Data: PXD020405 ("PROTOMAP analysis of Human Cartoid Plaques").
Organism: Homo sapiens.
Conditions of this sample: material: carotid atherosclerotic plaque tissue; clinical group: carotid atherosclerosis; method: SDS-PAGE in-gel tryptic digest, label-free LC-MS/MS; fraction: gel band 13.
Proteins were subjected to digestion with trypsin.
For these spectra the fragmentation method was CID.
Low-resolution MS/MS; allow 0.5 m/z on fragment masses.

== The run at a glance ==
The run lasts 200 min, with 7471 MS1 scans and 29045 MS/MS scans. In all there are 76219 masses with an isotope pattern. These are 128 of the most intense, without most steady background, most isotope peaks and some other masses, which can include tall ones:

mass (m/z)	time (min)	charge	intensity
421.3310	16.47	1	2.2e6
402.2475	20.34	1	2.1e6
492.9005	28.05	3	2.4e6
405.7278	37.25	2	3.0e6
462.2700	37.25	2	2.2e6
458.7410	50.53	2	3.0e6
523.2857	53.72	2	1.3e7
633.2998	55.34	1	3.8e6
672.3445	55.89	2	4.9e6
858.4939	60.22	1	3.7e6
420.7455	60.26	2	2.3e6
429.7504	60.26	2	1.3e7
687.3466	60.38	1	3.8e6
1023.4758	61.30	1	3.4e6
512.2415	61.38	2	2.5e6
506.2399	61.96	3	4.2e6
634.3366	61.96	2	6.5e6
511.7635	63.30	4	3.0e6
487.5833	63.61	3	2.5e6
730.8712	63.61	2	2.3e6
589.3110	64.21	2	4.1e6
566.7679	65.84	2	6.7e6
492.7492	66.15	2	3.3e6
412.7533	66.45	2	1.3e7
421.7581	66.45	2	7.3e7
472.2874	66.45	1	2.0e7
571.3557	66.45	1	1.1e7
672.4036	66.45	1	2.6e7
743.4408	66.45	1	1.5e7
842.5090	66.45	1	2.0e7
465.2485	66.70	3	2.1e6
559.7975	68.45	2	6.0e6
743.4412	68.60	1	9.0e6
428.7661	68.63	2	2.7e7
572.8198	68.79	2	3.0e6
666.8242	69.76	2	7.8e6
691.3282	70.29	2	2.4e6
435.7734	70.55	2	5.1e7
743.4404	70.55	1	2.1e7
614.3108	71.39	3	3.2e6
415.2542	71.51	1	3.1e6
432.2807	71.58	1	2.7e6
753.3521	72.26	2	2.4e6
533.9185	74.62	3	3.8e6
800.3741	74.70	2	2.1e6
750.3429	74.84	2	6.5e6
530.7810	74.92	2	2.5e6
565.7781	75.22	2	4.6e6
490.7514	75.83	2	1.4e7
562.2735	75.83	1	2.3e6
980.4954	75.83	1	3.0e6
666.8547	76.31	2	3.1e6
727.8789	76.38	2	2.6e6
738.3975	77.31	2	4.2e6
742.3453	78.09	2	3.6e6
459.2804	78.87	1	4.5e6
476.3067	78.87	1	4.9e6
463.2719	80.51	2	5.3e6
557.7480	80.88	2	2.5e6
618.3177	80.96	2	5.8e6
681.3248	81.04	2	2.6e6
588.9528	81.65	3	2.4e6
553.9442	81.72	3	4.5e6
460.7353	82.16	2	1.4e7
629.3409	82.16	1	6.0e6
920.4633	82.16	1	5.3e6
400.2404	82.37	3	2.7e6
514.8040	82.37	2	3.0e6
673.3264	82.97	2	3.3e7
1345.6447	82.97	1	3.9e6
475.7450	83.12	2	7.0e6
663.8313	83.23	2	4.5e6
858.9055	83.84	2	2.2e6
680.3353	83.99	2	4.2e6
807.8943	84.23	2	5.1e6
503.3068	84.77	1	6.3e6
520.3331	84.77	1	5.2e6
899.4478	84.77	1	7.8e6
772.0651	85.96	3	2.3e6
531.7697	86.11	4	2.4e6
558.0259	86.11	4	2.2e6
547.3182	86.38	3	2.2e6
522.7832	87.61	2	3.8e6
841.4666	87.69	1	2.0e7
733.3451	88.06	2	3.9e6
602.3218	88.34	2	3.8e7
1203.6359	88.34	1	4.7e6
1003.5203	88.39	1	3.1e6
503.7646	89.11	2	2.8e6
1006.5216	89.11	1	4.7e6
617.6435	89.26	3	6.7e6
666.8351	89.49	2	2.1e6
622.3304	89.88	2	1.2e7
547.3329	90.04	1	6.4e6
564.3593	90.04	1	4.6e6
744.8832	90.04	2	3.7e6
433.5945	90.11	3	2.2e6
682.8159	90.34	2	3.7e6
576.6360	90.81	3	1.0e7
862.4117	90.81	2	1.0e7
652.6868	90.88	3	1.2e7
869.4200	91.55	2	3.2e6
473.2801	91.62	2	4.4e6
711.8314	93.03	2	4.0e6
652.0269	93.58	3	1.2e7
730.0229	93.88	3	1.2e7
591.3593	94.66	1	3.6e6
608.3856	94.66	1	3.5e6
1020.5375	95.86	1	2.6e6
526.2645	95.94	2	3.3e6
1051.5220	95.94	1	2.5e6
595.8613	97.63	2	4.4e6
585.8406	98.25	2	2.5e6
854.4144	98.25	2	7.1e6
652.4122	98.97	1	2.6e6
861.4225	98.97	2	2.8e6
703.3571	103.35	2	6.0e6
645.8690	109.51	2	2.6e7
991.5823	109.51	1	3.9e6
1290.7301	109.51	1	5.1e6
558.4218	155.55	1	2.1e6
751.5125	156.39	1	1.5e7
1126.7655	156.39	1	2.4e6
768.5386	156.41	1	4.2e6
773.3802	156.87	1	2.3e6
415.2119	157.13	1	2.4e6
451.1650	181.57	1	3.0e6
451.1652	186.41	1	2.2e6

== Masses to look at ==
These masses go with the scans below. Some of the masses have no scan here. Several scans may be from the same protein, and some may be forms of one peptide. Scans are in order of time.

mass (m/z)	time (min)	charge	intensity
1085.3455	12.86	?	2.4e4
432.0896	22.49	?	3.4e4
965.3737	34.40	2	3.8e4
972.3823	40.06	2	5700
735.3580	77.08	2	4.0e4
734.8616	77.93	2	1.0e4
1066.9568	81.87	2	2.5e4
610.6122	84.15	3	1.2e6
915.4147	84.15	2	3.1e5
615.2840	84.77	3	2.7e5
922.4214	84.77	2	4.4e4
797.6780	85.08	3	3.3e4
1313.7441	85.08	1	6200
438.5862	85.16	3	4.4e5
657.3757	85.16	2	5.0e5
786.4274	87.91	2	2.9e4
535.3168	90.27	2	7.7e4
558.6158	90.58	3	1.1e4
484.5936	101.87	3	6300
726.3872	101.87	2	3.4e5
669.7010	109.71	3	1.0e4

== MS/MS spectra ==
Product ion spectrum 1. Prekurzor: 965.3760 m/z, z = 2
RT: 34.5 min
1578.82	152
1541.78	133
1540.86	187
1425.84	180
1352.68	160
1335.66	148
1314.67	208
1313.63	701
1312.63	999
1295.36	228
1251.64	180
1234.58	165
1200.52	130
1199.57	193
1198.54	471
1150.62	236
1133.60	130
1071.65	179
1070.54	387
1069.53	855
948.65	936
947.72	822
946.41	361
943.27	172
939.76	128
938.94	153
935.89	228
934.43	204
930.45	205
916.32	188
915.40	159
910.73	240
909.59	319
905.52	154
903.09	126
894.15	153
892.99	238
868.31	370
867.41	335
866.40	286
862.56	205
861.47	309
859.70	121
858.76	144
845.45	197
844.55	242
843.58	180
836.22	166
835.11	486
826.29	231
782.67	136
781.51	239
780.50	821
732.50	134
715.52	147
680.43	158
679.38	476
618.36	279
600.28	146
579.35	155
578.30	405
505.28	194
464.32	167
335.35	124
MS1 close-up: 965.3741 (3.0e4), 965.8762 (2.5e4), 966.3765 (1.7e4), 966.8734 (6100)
Sequence: TC(+57.02)QDINEC(+57.02)ETTNEC(+57.02)R
Estimated confidence: near certain, 99%
Other contenders: none close
Marked peaks:
| m/z | ion |
|---|---|
| 1312.63 | y10 |
| 1069.53 | y8 |
| 780.50 | y6 |
| 1313.63 | y10 13C |
| 835.11 | y13 2+ |
| 679.38 | y5 |
| 1198.54 | y9 |
| 578.30 | y4 |
| 1070.54 | y8 13C |
| 909.59 | y7 |
| 861.47 | b7 |
| 618.36 | b5 |
| 781.51 | y6 13C |
| 1150.62 | b9 |
| 862.56 | b7 13C |
| 505.28 | b4 |
| 1199.57 | y9 13C |
| 1540.86 | y12 |
| 1425.84 | y11 |
| 1251.64 | b10 |
| 464.32 | y3 |
| 1234.58 | b10-NH3 |
| 1352.68 | b11 |
| 680.43 | y5 13C |
| 579.35 | y4 13C |
| 1335.66 | b11-NH3 |
| 715.52 | b6-NH3 |
| 600.28 | b5-H2O |
| 732.50 | b6 |
| 1541.78 | y12 13C |
| 1133.60 | b9-NH3 |
| 335.35 | y2 |

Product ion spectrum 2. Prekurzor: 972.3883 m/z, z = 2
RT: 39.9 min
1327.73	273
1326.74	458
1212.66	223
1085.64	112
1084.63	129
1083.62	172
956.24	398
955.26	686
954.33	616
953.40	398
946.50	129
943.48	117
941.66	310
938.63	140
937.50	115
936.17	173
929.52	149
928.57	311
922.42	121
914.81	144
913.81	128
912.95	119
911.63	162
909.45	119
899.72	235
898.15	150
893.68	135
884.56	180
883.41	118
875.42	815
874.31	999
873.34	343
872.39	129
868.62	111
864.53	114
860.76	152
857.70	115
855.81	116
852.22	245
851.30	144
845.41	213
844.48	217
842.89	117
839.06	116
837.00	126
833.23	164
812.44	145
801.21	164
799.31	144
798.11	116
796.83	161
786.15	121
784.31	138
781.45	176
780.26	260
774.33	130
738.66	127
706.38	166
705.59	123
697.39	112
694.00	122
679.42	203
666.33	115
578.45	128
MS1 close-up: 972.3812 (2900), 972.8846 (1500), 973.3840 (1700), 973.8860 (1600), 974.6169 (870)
Sequence: TC(+57.02)QDINE(+14.02)C(+57.02)ETTNEC(+57.02)R
Estimated confidence: long shot, 35%
Other contenders: TC(+57.02)QDINEC(+57.02)E(+14.02)TTNEC(+57.02)R (long shot, 5%)
Same sequence; the site is what is uncertain.
Marked peaks (best match):
| m/z | ion |
|---|---|
| 1326.74 | y10 |
| 1327.73 | y10 13C |
| 780.26 | y6 |
| 1212.66 | y9 |
| 679.42 | y5 |
| 578.45 | y4 |
| 909.45 | y7 |

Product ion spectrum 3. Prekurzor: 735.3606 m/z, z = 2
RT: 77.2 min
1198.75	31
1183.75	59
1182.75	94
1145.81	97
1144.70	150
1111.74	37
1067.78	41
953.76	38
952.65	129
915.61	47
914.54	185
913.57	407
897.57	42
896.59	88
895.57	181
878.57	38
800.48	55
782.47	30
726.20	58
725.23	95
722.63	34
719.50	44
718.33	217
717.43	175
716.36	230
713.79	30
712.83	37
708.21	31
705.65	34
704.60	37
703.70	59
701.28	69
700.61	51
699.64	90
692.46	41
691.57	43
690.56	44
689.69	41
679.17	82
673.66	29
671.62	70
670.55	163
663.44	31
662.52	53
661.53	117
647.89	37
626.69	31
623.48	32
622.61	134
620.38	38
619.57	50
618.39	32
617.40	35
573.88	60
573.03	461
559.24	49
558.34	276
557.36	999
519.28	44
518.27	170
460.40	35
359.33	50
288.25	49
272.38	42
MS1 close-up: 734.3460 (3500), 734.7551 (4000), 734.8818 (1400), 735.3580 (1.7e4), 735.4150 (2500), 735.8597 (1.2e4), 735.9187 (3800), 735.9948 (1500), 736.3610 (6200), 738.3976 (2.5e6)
Sequence: LC(+71.04)DDGPQLPTSPR
Estimated confidence: very likely, 90%
Other contenders: none close
Marked peaks:
| m/z | ion |
|---|---|
| 557.36 | y5 |
| 913.57 | b8 |
| 558.34 | y5 13C |
| 914.54 | b8 13C |
| 895.57 | y8 |
| 518.27 | b4 |
| 670.55 | y6 |
| 952.65 | y9 |
| 1182.75 | y11 |
| 896.59 | y8 13C |
| 679.17 | y12 2+ |
| 671.62 | y6 13C |
| 1183.75 | y11 13C |
| 800.48 | b7 |
| 359.33 | y3 |
| 288.25 | b2 |
| 519.28 | b4 13C |
| 272.38 | y2 |
| 1067.78 | y10 |
| 953.76 | y9 13C |
| 878.57 | y8-NH3 |
| 1111.74 | b10 |
| 460.40 | y4 |
| 1198.75 | b11 |
| 782.47 | b7-H2O |

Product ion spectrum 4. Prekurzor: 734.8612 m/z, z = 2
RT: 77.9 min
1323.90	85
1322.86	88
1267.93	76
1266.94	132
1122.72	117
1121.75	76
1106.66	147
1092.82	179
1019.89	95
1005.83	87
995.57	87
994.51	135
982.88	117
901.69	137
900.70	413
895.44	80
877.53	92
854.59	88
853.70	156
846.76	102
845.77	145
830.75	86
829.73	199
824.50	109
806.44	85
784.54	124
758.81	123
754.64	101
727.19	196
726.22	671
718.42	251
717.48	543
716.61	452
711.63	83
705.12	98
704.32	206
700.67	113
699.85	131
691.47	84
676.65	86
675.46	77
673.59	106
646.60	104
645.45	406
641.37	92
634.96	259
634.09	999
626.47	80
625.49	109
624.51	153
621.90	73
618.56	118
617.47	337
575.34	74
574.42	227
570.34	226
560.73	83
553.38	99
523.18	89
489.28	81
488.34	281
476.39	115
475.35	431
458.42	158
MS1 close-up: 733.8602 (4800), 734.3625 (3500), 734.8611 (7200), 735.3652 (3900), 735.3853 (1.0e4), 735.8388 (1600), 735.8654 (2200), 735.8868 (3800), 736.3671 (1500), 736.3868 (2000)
Sequence: TTC(+71.04)SC(+57.02)SLAVQLSK
Estimated confidence: very likely, 90%
Other contenders: none close
Marked peaks:
| m/z | ion |
|---|---|
| 634.09 | y11 2+ |
| 726.22 | p-H2O 2+ |
| 475.35 | y4 |
| 645.45 | y6 |
| 574.42 | y5 |
| 1092.82 | y10 |
| 458.42 | y4-NH3 |
| 624.51 | b5 |
| 845.77 | y8 |
| 994.51 | b9 |
| 1266.94 | y11 |
| 758.81 | y7 |
| 1122.72 | b10 |
| 476.39 | y4 13C |
| 824.50 | b7 |
| 646.60 | y6 13C |
| 846.76 | y8 13C |
| 877.53 | b8-H2O |
| 1322.86 | b12 |
| 995.57 | b9 13C |
| 1005.83 | y9 |
| 806.44 | b7-H2O |
| 1323.90 | b12 13C |
| 895.44 | b8 |
| 675.46 | y12-H2O 2+ |
| 1267.93 | y11 13C |
| 575.34 | y5 13C |

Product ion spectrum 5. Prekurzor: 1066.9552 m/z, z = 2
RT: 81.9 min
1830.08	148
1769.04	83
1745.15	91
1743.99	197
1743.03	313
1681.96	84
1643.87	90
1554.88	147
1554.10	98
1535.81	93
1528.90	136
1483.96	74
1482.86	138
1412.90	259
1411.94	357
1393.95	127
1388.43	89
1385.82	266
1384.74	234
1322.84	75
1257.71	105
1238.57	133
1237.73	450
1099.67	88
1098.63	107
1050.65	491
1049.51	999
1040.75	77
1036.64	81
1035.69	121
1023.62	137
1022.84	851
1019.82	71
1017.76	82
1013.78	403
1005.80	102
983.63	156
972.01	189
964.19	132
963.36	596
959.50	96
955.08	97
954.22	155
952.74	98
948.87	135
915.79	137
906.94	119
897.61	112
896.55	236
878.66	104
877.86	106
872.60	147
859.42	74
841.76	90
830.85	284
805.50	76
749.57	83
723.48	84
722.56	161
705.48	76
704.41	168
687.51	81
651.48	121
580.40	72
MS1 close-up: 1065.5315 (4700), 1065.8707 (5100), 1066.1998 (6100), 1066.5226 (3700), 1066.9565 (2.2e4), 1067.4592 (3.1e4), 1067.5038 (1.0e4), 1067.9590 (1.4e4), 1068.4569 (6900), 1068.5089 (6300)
Sequence: GGSYSQAAC(+71.04)SDSAQGSDVSLTA
Estimated confidence: very likely, 90%
Other contenders: none close
Marked peaks:
| m/z | ion |
|---|---|
| 1237.73 | y13 |
| 1411.94 | y14 |
| 1743.03 | b18 |
| 1412.90 | y14 13C |
| 896.55 | b9 |
| 1384.74 | b14 |
| 1743.99 | b18 13C |
| 722.56 | b8 |
| 983.63 | b10 |
| 1830.08 | b19 |
| 1482.86 | y15 |
| 1528.90 | b16 |
| 1238.57 | y13 13C |
| 651.48 | b7 |
| 1035.69 | y11 |
| 897.61 | b9 13C |
| 1098.63 | b11 |
| 1643.87 | b17 |
| 1099.67 | b11 13C |
| 723.48 | b8 13C |
| 1681.96 | y17 |
| 1769.04 | y18 |
| 749.57 | y8 |
| 1036.64 | y11 13C |
| 1483.96 | y15 13C |
| 580.40 | b6 |

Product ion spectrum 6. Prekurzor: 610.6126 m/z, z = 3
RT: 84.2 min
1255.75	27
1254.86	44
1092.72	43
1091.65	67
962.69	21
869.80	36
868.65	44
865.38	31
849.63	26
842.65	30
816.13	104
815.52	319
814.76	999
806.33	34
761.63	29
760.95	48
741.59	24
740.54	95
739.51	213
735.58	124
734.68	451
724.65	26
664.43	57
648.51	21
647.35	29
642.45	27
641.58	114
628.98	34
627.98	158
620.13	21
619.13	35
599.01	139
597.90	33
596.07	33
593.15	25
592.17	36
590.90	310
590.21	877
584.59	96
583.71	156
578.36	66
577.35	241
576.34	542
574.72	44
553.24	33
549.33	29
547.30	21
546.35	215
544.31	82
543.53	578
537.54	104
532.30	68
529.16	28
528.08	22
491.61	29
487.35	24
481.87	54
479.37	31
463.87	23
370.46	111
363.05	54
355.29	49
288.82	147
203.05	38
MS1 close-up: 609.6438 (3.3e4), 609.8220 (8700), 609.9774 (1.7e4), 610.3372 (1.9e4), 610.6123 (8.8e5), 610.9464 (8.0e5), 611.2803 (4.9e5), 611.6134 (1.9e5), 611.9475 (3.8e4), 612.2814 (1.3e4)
Sequence: TTC(+57.02)WDGKLEYPTC(+57.02)AK
Estimated confidence: near certain, 99%
Other contenders: none close
Marked peaks:
| m/z | ion |
|---|---|
| 814.76 | y13 2+ |
| 543.53 | y13 3+ |
| 576.34 | y5 |
| 734.68 | y12 2+ |
| 577.35 | y5 13C |
| 546.35 | b9 2+ |
| 739.51 | y6 |
| 627.98 | b10 2+ |
| 583.71 | y10 2+ |
| 288.82 | y5 2+ |
| 641.58 | y11 2+ |
| 370.46 | y6 2+ |
| 537.54 | b9-H2O 2+ or y13-H2O 3+ |
| 740.54 | y6 13C |
| 1091.65 | b9 |
| 664.43 | b5 |
| 481.87 | b8 2+ |
| 868.65 | y7 |
| 1254.86 | b10 |
| 1092.72 | b9 13C |
| 479.37 | y4 |
| 842.65 | b14 2+ |
| 491.61 | y8 2+ |
| 549.33 | b4 |
| 1255.75 | b10 13C |
| 849.63 | b7 |
| 962.69 | b8 |

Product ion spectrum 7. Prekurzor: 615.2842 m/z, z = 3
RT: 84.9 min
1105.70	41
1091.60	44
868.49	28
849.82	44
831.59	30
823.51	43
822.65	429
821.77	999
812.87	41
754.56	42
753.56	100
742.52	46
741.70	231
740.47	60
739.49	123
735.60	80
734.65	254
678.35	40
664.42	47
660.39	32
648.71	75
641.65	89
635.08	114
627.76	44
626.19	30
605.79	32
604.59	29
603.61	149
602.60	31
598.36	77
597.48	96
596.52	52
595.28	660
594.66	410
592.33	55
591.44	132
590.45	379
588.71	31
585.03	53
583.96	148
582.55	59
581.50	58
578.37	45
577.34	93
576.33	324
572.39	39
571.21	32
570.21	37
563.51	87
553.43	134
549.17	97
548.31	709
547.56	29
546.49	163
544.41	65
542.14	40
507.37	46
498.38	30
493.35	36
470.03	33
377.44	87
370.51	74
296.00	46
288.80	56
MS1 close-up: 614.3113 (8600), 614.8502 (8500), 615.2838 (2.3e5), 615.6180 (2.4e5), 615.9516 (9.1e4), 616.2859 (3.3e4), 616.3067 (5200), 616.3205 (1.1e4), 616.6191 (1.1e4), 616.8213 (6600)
Sequence: unassigned

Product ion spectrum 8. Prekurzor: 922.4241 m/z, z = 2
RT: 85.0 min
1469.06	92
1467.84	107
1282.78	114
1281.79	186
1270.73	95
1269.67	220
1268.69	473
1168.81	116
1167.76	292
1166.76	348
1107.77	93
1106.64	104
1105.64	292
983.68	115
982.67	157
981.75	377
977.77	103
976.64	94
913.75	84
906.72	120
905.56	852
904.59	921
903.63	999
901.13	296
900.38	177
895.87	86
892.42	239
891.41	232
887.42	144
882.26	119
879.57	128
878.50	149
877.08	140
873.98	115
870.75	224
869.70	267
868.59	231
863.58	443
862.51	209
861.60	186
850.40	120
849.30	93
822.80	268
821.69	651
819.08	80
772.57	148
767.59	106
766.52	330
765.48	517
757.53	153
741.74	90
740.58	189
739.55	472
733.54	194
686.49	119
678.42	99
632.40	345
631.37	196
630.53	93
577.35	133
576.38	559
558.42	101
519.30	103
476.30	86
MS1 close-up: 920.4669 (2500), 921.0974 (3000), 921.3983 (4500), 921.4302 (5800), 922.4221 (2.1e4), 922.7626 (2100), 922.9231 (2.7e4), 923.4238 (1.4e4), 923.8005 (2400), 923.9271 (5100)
Relative to scan 6, the neutral mass is about 14.02 Da heavier. The peaks in common include scan 6's y5, y6 and y7. Moved by the same mass: scan 6's b5 to 678.42, b7 to 863.58, b8 to 976.64, b9 to 1105.64, b10 to 1268.69.
Sequence: TTC(+71.04)WDGKLEYPTC(+57.02)AK
Estimated confidence: very likely, 90%
Other contenders: none close
Marked peaks:
| m/z | ion |
|---|---|
| 821.69 | y13 2+ |
| 576.38 | y5 |
| 1268.69 | b10 |
| 739.55 | y6 |
| 863.58 | b7 |
| 981.75 | y8 |
| 1166.76 | y10 |
| 1167.76 | y10 13C |
| 1105.64 | b9 |
| 868.59 | y7 |
| 1269.67 | b10 13C |
| 740.58 | y6 13C |
| 1281.79 | y11 |
| 982.67 | y8 13C |
| 577.35 | y5 13C |
| 1282.78 | y11 13C |
| 1467.84 | y12 |
| 1106.64 | b9 13C |
| 558.42 | y5-H2O |
| 678.42 | b5 |
| 976.64 | b8 |
| 913.75 | p-H2O 2+ |

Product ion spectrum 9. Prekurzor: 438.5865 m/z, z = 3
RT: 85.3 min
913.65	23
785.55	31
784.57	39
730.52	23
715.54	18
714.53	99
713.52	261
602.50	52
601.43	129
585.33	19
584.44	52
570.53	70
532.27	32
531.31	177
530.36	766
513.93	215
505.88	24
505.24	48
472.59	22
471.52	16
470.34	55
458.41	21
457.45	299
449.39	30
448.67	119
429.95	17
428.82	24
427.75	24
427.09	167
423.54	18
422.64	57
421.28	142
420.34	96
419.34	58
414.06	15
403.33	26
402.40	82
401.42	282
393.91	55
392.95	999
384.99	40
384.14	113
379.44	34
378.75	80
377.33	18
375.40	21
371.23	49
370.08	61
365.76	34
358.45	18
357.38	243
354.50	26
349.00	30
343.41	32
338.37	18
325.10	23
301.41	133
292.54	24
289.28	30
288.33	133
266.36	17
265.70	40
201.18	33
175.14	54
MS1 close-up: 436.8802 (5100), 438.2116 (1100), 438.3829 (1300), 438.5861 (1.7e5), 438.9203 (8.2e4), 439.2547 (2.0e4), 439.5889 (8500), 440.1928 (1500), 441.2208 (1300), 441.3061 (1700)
Sequence: KLEVNEAELLR
Estimated confidence: near certain, 99%
Other contenders: none close
Marked peaks:
| m/z | ion |
|---|---|
| 392.95 | b7 2+ |
| 530.36 | y4 |
| 457.45 | b8 2+ |
| 401.42 | y3 |
| 713.52 | b6 |
| 357.38 | b6 2+ |
| 513.93 | b9 2+ |
| 531.31 | y4 13C |
| 301.41 | y5 2+ |
| 288.33 | y2 |
| 601.43 | y5 |
| 714.53 | b6 13C |
| 402.40 | y3 13C |
| 570.53 | b10 2+ |
| 470.34 | b4 |
| 175.14 | y1 |
| 602.50 | y5 13C |
| 784.57 | b7 |
| 365.76 | y6 2+ |
| 201.18 | y3 2+ |
| 343.41 | a3 |
| 913.65 | b8 |
| 730.52 | y6 |
| 472.59 | y8 2+ |
| 471.52 | b4 13C |

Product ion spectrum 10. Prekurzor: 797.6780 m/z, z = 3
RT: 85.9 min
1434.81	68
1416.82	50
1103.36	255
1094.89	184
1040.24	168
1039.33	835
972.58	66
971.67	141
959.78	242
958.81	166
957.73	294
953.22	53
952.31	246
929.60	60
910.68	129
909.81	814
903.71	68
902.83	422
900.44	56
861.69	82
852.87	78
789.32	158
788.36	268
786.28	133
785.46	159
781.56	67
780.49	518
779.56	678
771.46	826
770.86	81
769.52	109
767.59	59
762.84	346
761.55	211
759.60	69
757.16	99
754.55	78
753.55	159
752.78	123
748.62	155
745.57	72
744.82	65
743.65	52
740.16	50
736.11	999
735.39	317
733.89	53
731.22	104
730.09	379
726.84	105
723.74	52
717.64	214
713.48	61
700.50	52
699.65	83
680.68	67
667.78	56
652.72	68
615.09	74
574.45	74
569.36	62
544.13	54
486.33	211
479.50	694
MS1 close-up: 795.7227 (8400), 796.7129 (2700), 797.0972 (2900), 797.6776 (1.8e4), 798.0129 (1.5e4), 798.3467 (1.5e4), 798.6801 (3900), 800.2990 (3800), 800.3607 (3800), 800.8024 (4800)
Sequence: none found

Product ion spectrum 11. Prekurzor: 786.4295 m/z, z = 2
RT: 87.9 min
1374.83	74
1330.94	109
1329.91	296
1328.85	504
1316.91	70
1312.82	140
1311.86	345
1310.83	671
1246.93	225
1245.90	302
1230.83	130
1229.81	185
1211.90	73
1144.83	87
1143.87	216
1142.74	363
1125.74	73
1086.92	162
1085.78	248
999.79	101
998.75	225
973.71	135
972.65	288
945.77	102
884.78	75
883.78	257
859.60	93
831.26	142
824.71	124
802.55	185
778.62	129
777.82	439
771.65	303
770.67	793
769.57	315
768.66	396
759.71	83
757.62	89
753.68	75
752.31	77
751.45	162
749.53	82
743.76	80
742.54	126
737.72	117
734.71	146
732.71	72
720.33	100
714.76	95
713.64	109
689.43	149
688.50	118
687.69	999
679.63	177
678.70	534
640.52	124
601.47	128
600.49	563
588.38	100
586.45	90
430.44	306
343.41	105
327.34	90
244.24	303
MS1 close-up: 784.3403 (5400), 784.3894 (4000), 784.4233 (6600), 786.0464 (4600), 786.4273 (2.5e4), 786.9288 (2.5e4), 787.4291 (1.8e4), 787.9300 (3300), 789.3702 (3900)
Sequence: VVQC(+57.02)SDLGLK(+42.01)SVPK
Estimated confidence: very likely, 90%
Other contenders: none close
Marked peaks:
| m/z | ion |
|---|---|
| 687.69 | y12 2+ |
| 770.67 | y7 |
| 1310.83 | b12-H2O |
| 600.49 | y5 |
| 678.70 | y12-H2O 2+ |
| 1328.85 | b12 |
| 777.82 | p-H2O 2+ |
| 1142.74 | b10 |
| 1311.86 | b12-H2O 13C |
| 430.44 | y4 |
| 244.24 | y2 |
| 771.65 | y7 13C |
| 1245.90 | y11 |
| 1329.91 | b12 13C |
| 972.65 | b9 |
| 883.78 | y8 |
| 1085.78 | y10 |
| 1246.93 | y11 13C |
| 998.75 | y9 |
| 1143.87 | b10 13C |
| 802.55 | b7 |
| 1229.81 | b11 |
| 1086.92 | y10 13C |
| 689.43 | b6 |
| 973.71 | b9 13C |
| 1230.83 | b11 13C |
| 601.47 | y5 13C |
| 713.64 | y6 |
| 343.41 | y3 |
| 999.79 | y9 13C |
| 859.60 | b8 |
| 327.34 | b3 |
| 884.78 | y8 13C |
| 753.68 | y7-NH3 |
| 1125.74 | b10-NH3 |
| 1211.90 | b11-H2O |

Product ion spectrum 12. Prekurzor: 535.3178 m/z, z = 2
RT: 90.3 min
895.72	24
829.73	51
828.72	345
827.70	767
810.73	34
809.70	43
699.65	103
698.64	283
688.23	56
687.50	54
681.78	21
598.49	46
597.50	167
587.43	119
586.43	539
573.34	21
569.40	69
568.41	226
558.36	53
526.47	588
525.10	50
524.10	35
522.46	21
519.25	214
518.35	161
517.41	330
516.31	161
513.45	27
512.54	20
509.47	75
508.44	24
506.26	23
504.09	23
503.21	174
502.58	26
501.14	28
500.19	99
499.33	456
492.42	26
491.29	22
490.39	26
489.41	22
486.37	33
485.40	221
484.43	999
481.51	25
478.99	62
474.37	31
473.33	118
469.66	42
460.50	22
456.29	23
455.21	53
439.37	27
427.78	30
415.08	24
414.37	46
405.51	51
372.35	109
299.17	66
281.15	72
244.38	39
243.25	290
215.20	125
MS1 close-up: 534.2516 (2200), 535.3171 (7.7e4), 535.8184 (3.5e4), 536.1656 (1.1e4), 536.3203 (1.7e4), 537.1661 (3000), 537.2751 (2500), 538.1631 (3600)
Sequence: LEETLPVIR
Estimated confidence: near certain, 99%
Other contenders: none close
Marked peaks:
| m/z | ion |
|---|---|
| 484.43 | y4 |
| 827.70 | y7 |
| 526.47 | p-H2O 2+ |
| 586.43 | b5 |
| 828.72 | y7 13C |
| 243.25 | b2 |
| 698.64 | y6 |
| 568.41 | b5-H2O |
| 485.40 | y4 13C |
| 597.50 | y5 |
| 215.20 | a2 |
| 587.43 | b5 13C |
| 473.33 | b4 |
| 372.35 | b3 |
| 699.65 | y6 13C |
| 569.40 | b5-H2O 13C |
| 598.49 | y5 13C |
| 414.37 | y7 2+ |
| 474.37 | b4 13C |
| 895.72 | b8 |

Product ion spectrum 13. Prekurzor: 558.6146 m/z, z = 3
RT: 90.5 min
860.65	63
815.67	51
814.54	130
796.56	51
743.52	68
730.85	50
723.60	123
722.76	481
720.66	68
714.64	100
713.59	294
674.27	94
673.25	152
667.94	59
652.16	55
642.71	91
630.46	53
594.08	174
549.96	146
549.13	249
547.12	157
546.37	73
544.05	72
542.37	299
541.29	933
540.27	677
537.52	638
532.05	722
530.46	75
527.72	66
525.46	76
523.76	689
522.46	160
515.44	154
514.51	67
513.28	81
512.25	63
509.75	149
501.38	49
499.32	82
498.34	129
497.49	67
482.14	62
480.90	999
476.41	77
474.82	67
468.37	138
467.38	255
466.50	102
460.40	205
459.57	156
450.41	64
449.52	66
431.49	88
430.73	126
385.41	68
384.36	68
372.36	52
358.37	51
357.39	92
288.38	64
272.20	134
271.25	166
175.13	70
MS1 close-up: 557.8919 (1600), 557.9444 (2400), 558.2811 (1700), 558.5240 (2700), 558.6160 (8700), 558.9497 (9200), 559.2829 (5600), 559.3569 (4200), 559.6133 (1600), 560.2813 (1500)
Sequence: FSHEEIAM(+15.99)AT(-18.01)VTALR
Estimated confidence: toss-up, 60%
Other contenders: FSHEEIAM(+15.99)ATVT(-18.01)ALR (long shot, 20%)
Same sequence; the site is what is uncertain.
Marked peaks (best match):
| m/z | ion |
|---|---|
| 480.90 | y13 3+ |
| 713.59 | y7 |
| 460.40 | y4 |
| 271.25 | y2-NH3 |
| 814.54 | b7 |
| 430.73 | y8 2+ |
| 466.50 | y9 2+ |
| 714.64 | y7 13C |
| 357.39 | y7 2+ |
| 642.71 | y6 |
| 175.13 | y1 |
| 743.52 | b6 |
| 720.66 | y13 2+ |
| 288.38 | y2 |
| 860.65 | y8 |
| 652.16 | y12 2+ |
| 630.46 | b5 |
| 815.67 | b7 13C |
| 501.38 | b4 |

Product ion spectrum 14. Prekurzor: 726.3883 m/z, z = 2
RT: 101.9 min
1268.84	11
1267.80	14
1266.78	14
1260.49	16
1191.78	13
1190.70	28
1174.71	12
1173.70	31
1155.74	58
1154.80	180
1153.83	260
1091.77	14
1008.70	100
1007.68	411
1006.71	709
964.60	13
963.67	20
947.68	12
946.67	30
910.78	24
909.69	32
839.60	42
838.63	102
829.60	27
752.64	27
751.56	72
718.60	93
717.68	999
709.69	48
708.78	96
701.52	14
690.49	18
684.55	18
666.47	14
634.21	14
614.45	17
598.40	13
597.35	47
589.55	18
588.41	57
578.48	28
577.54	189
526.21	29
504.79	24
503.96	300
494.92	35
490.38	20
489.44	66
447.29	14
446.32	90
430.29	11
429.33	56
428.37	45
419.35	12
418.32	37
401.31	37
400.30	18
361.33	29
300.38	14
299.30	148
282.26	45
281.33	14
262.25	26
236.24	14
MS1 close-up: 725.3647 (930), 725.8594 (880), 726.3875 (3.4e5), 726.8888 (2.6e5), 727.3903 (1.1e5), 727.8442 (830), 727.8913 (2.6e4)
Sequence: QGIFPASYVQVSR
Estimated confidence: near certain, 99%
Other contenders: none close
Marked peaks:
| m/z | ion |
|---|---|
| 717.68 | p-H2O 2+ |
| 1006.71 | y9 |
| 1007.68 | y9 13C |
| 503.96 | y9 2+ |
| 1153.83 | y10 |
| 577.54 | y10 2+ |
| 1154.80 | y10 13C |
| 299.30 | b3 |
| 838.63 | y7 |
| 446.32 | b4 |
| 751.56 | y6 |
| 489.44 | y4 |
| 588.41 | y5 |
| 429.33 | b4-NH3 |
| 597.35 | b6-NH3 |
| 428.37 | b4-H2O |
| 282.26 | b3-NH3 |
| 839.60 | y7 13C |
| 418.32 | a4 |
| 494.92 | y9-H2O 2+ |
| 909.69 | y8 |
| 1173.70 | b11-NH3 |
| 946.67 | b9-NH3 |
| 361.33 | y3 |
| 1190.70 | b11 |
| 752.64 | y6 13C |
| 262.25 | y2 |
| 910.78 | y8 13C |
| 490.38 | y4 13C |
| 963.67 | b9 |
| 589.55 | y5 13C |
| 614.45 | b6 |
| 447.29 | b4 13C |
| 701.52 | b7 |
| 598.40 | b6-NH3 13C |
| 964.60 | b9 13C |
| 1191.78 | b11 13C |
| 1174.71 | b11-NH3 13C |
| 947.68 | b9-NH3 13C |
| 430.29 | b4-NH3 13C |

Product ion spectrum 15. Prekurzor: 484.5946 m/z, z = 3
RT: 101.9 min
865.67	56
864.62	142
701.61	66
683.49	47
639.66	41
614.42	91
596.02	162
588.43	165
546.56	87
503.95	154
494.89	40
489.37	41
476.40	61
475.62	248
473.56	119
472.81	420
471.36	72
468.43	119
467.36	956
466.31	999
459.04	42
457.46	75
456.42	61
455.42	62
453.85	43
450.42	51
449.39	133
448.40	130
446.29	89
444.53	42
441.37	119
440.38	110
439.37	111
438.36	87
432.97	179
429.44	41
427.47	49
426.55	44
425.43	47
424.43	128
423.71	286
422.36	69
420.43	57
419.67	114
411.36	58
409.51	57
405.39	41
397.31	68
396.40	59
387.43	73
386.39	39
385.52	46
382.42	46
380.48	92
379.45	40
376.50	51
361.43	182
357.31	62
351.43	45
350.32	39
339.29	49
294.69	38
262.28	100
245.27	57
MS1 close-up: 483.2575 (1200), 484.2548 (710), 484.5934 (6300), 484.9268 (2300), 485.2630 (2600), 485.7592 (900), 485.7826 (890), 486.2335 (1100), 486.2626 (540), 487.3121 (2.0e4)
The same neutral mass as scan 14, at another charge and at about the same time. Recurring here: that scan's b4, b6, y2, y3, y4, y5 and y9 2+.
Sequence: QGIFPASYVQVSR
Estimated confidence: near certain, 99%
Other contenders: none close
Marked peaks:
| m/z | ion |
|---|---|
| 361.43 | y3 |
| 432.97 | b8 2+ |
| 588.43 | y5 |
| 596.02 | b11 2+ |
| 503.95 | y9 2+ |
| 864.62 | b8 |
| 473.56 | b9-H2O 2+ |
| 419.67 | y7 2+ |
| 262.28 | y2 |
| 614.42 | b6 |
| 446.29 | b4 |
| 546.56 | b10 2+ |
| 471.36 | y4-H2O |
| 455.42 | y8 2+ |
| 865.67 | b8 13C |
| 376.50 | y6 2+ |
| 683.49 | b7-H2O |
| 489.37 | y4 |

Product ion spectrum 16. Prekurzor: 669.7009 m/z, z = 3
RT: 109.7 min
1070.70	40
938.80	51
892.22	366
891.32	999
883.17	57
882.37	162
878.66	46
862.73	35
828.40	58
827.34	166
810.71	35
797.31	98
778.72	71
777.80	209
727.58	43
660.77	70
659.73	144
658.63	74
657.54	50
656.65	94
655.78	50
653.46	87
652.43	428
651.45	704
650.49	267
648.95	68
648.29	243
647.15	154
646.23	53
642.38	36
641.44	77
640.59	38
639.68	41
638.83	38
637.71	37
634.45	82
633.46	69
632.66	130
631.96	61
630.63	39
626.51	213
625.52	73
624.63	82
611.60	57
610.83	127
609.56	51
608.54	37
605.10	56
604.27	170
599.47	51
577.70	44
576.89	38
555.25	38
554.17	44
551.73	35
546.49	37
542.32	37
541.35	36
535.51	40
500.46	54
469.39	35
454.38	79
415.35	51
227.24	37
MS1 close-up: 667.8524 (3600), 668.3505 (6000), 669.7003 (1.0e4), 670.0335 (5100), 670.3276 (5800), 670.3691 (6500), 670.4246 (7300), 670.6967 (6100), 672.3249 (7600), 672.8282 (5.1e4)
Sequence: IIGAVDQIQLTQAQLE(-18.01)ER
Estimated confidence: toss-up, 45%
Other contenders: IIGAVDQIQLTQAQLEE(-18.01)R (toss-up, 45%)
Same sequence; the site is what is uncertain.
Marked peaks (best match):
| m/z | ion |
|---|---|
| 891.32 | y16 2+ |
| 777.80 | y13 2+ |
| 827.34 | y14 2+ |
| 882.37 | y16-H2O 2+ or y16-NH3 2+ |
| 797.31 | b15 2+ |
| 454.38 | b5 |
| 599.47 | y10 2+ |
| 415.35 | y3 |
| 535.51 | y9 2+ |
| 576.89 | b11 2+ |
| 227.24 | b2 |

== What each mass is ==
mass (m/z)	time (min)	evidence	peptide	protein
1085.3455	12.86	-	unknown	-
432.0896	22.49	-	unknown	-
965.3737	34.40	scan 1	TC(+57.02)QDINEC(+57.02)ETTNEC(+57.02)R	EFEMP1
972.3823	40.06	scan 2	TC(+57.02)QDINE(+14.02)C(+57.02)ETTNEC(+57.02)R (only a guess)	EFEMP1, if the peptide is right
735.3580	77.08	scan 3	LC(+71.04)DDGPQLPTSPR	SORBS3
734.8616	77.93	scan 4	TTC(+71.04)SC(+57.02)SLAVQLSK	GET3
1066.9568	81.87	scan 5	GGSYSQAAC(+71.04)SDSAQGSDVSLTA	HLA-B
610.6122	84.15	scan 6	TTC(+57.02)WDGKLEYPTC(+57.02)AK	CFHR1 (or a close relative)
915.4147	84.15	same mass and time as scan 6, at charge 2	TTC(+57.02)WDGKLEYPTC(+57.02)AK	CFHR1 (or a close relative)
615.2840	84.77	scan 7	unknown	-
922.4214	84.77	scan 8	TTC(+71.04)WDGKLEYPTC(+57.02)AK	CFHR1 (or a close relative)
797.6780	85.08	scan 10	unknown	-
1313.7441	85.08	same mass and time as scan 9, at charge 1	KLEVNEAELLR	CAVIN1
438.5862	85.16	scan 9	KLEVNEAELLR	CAVIN1
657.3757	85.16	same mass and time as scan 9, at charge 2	KLEVNEAELLR	CAVIN1
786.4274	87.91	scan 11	VVQC(+57.02)SDLGLK(+42.01)SVPK	BGN
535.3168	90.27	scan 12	LEETLPVIR	GET3
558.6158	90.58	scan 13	FSHEEIAM(+15.99)AT(-18.01)VTALR (uncertain)	ALDOA, if the peptide is right
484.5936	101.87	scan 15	QGIFPASYVQVSR	SORBS3
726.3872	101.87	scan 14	QGIFPASYVQVSR	SORBS3
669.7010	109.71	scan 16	IIGAVDQIQLTQAQLE(-18.01)ER (site uncertain)	CAVIN1

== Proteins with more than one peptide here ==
- Scans 3, 14 and 15: 2 peptides of Vinexin (SORBS3, O60504). These scans cover residues 502-514 and 520-532 of its 671 residues.
- Scans 4 and 12: 2 peptides of ATPase GET3 (GET3, O43681). These scans cover residues 51-63 and 222-230 of its 348 residues.
- Scans 9 and 16: 2 peptides of Caveolae-associated protein 1 (CAVIN1, Q6NZI2). These scans cover residues 61-78 and 137-147 of its 390 residues.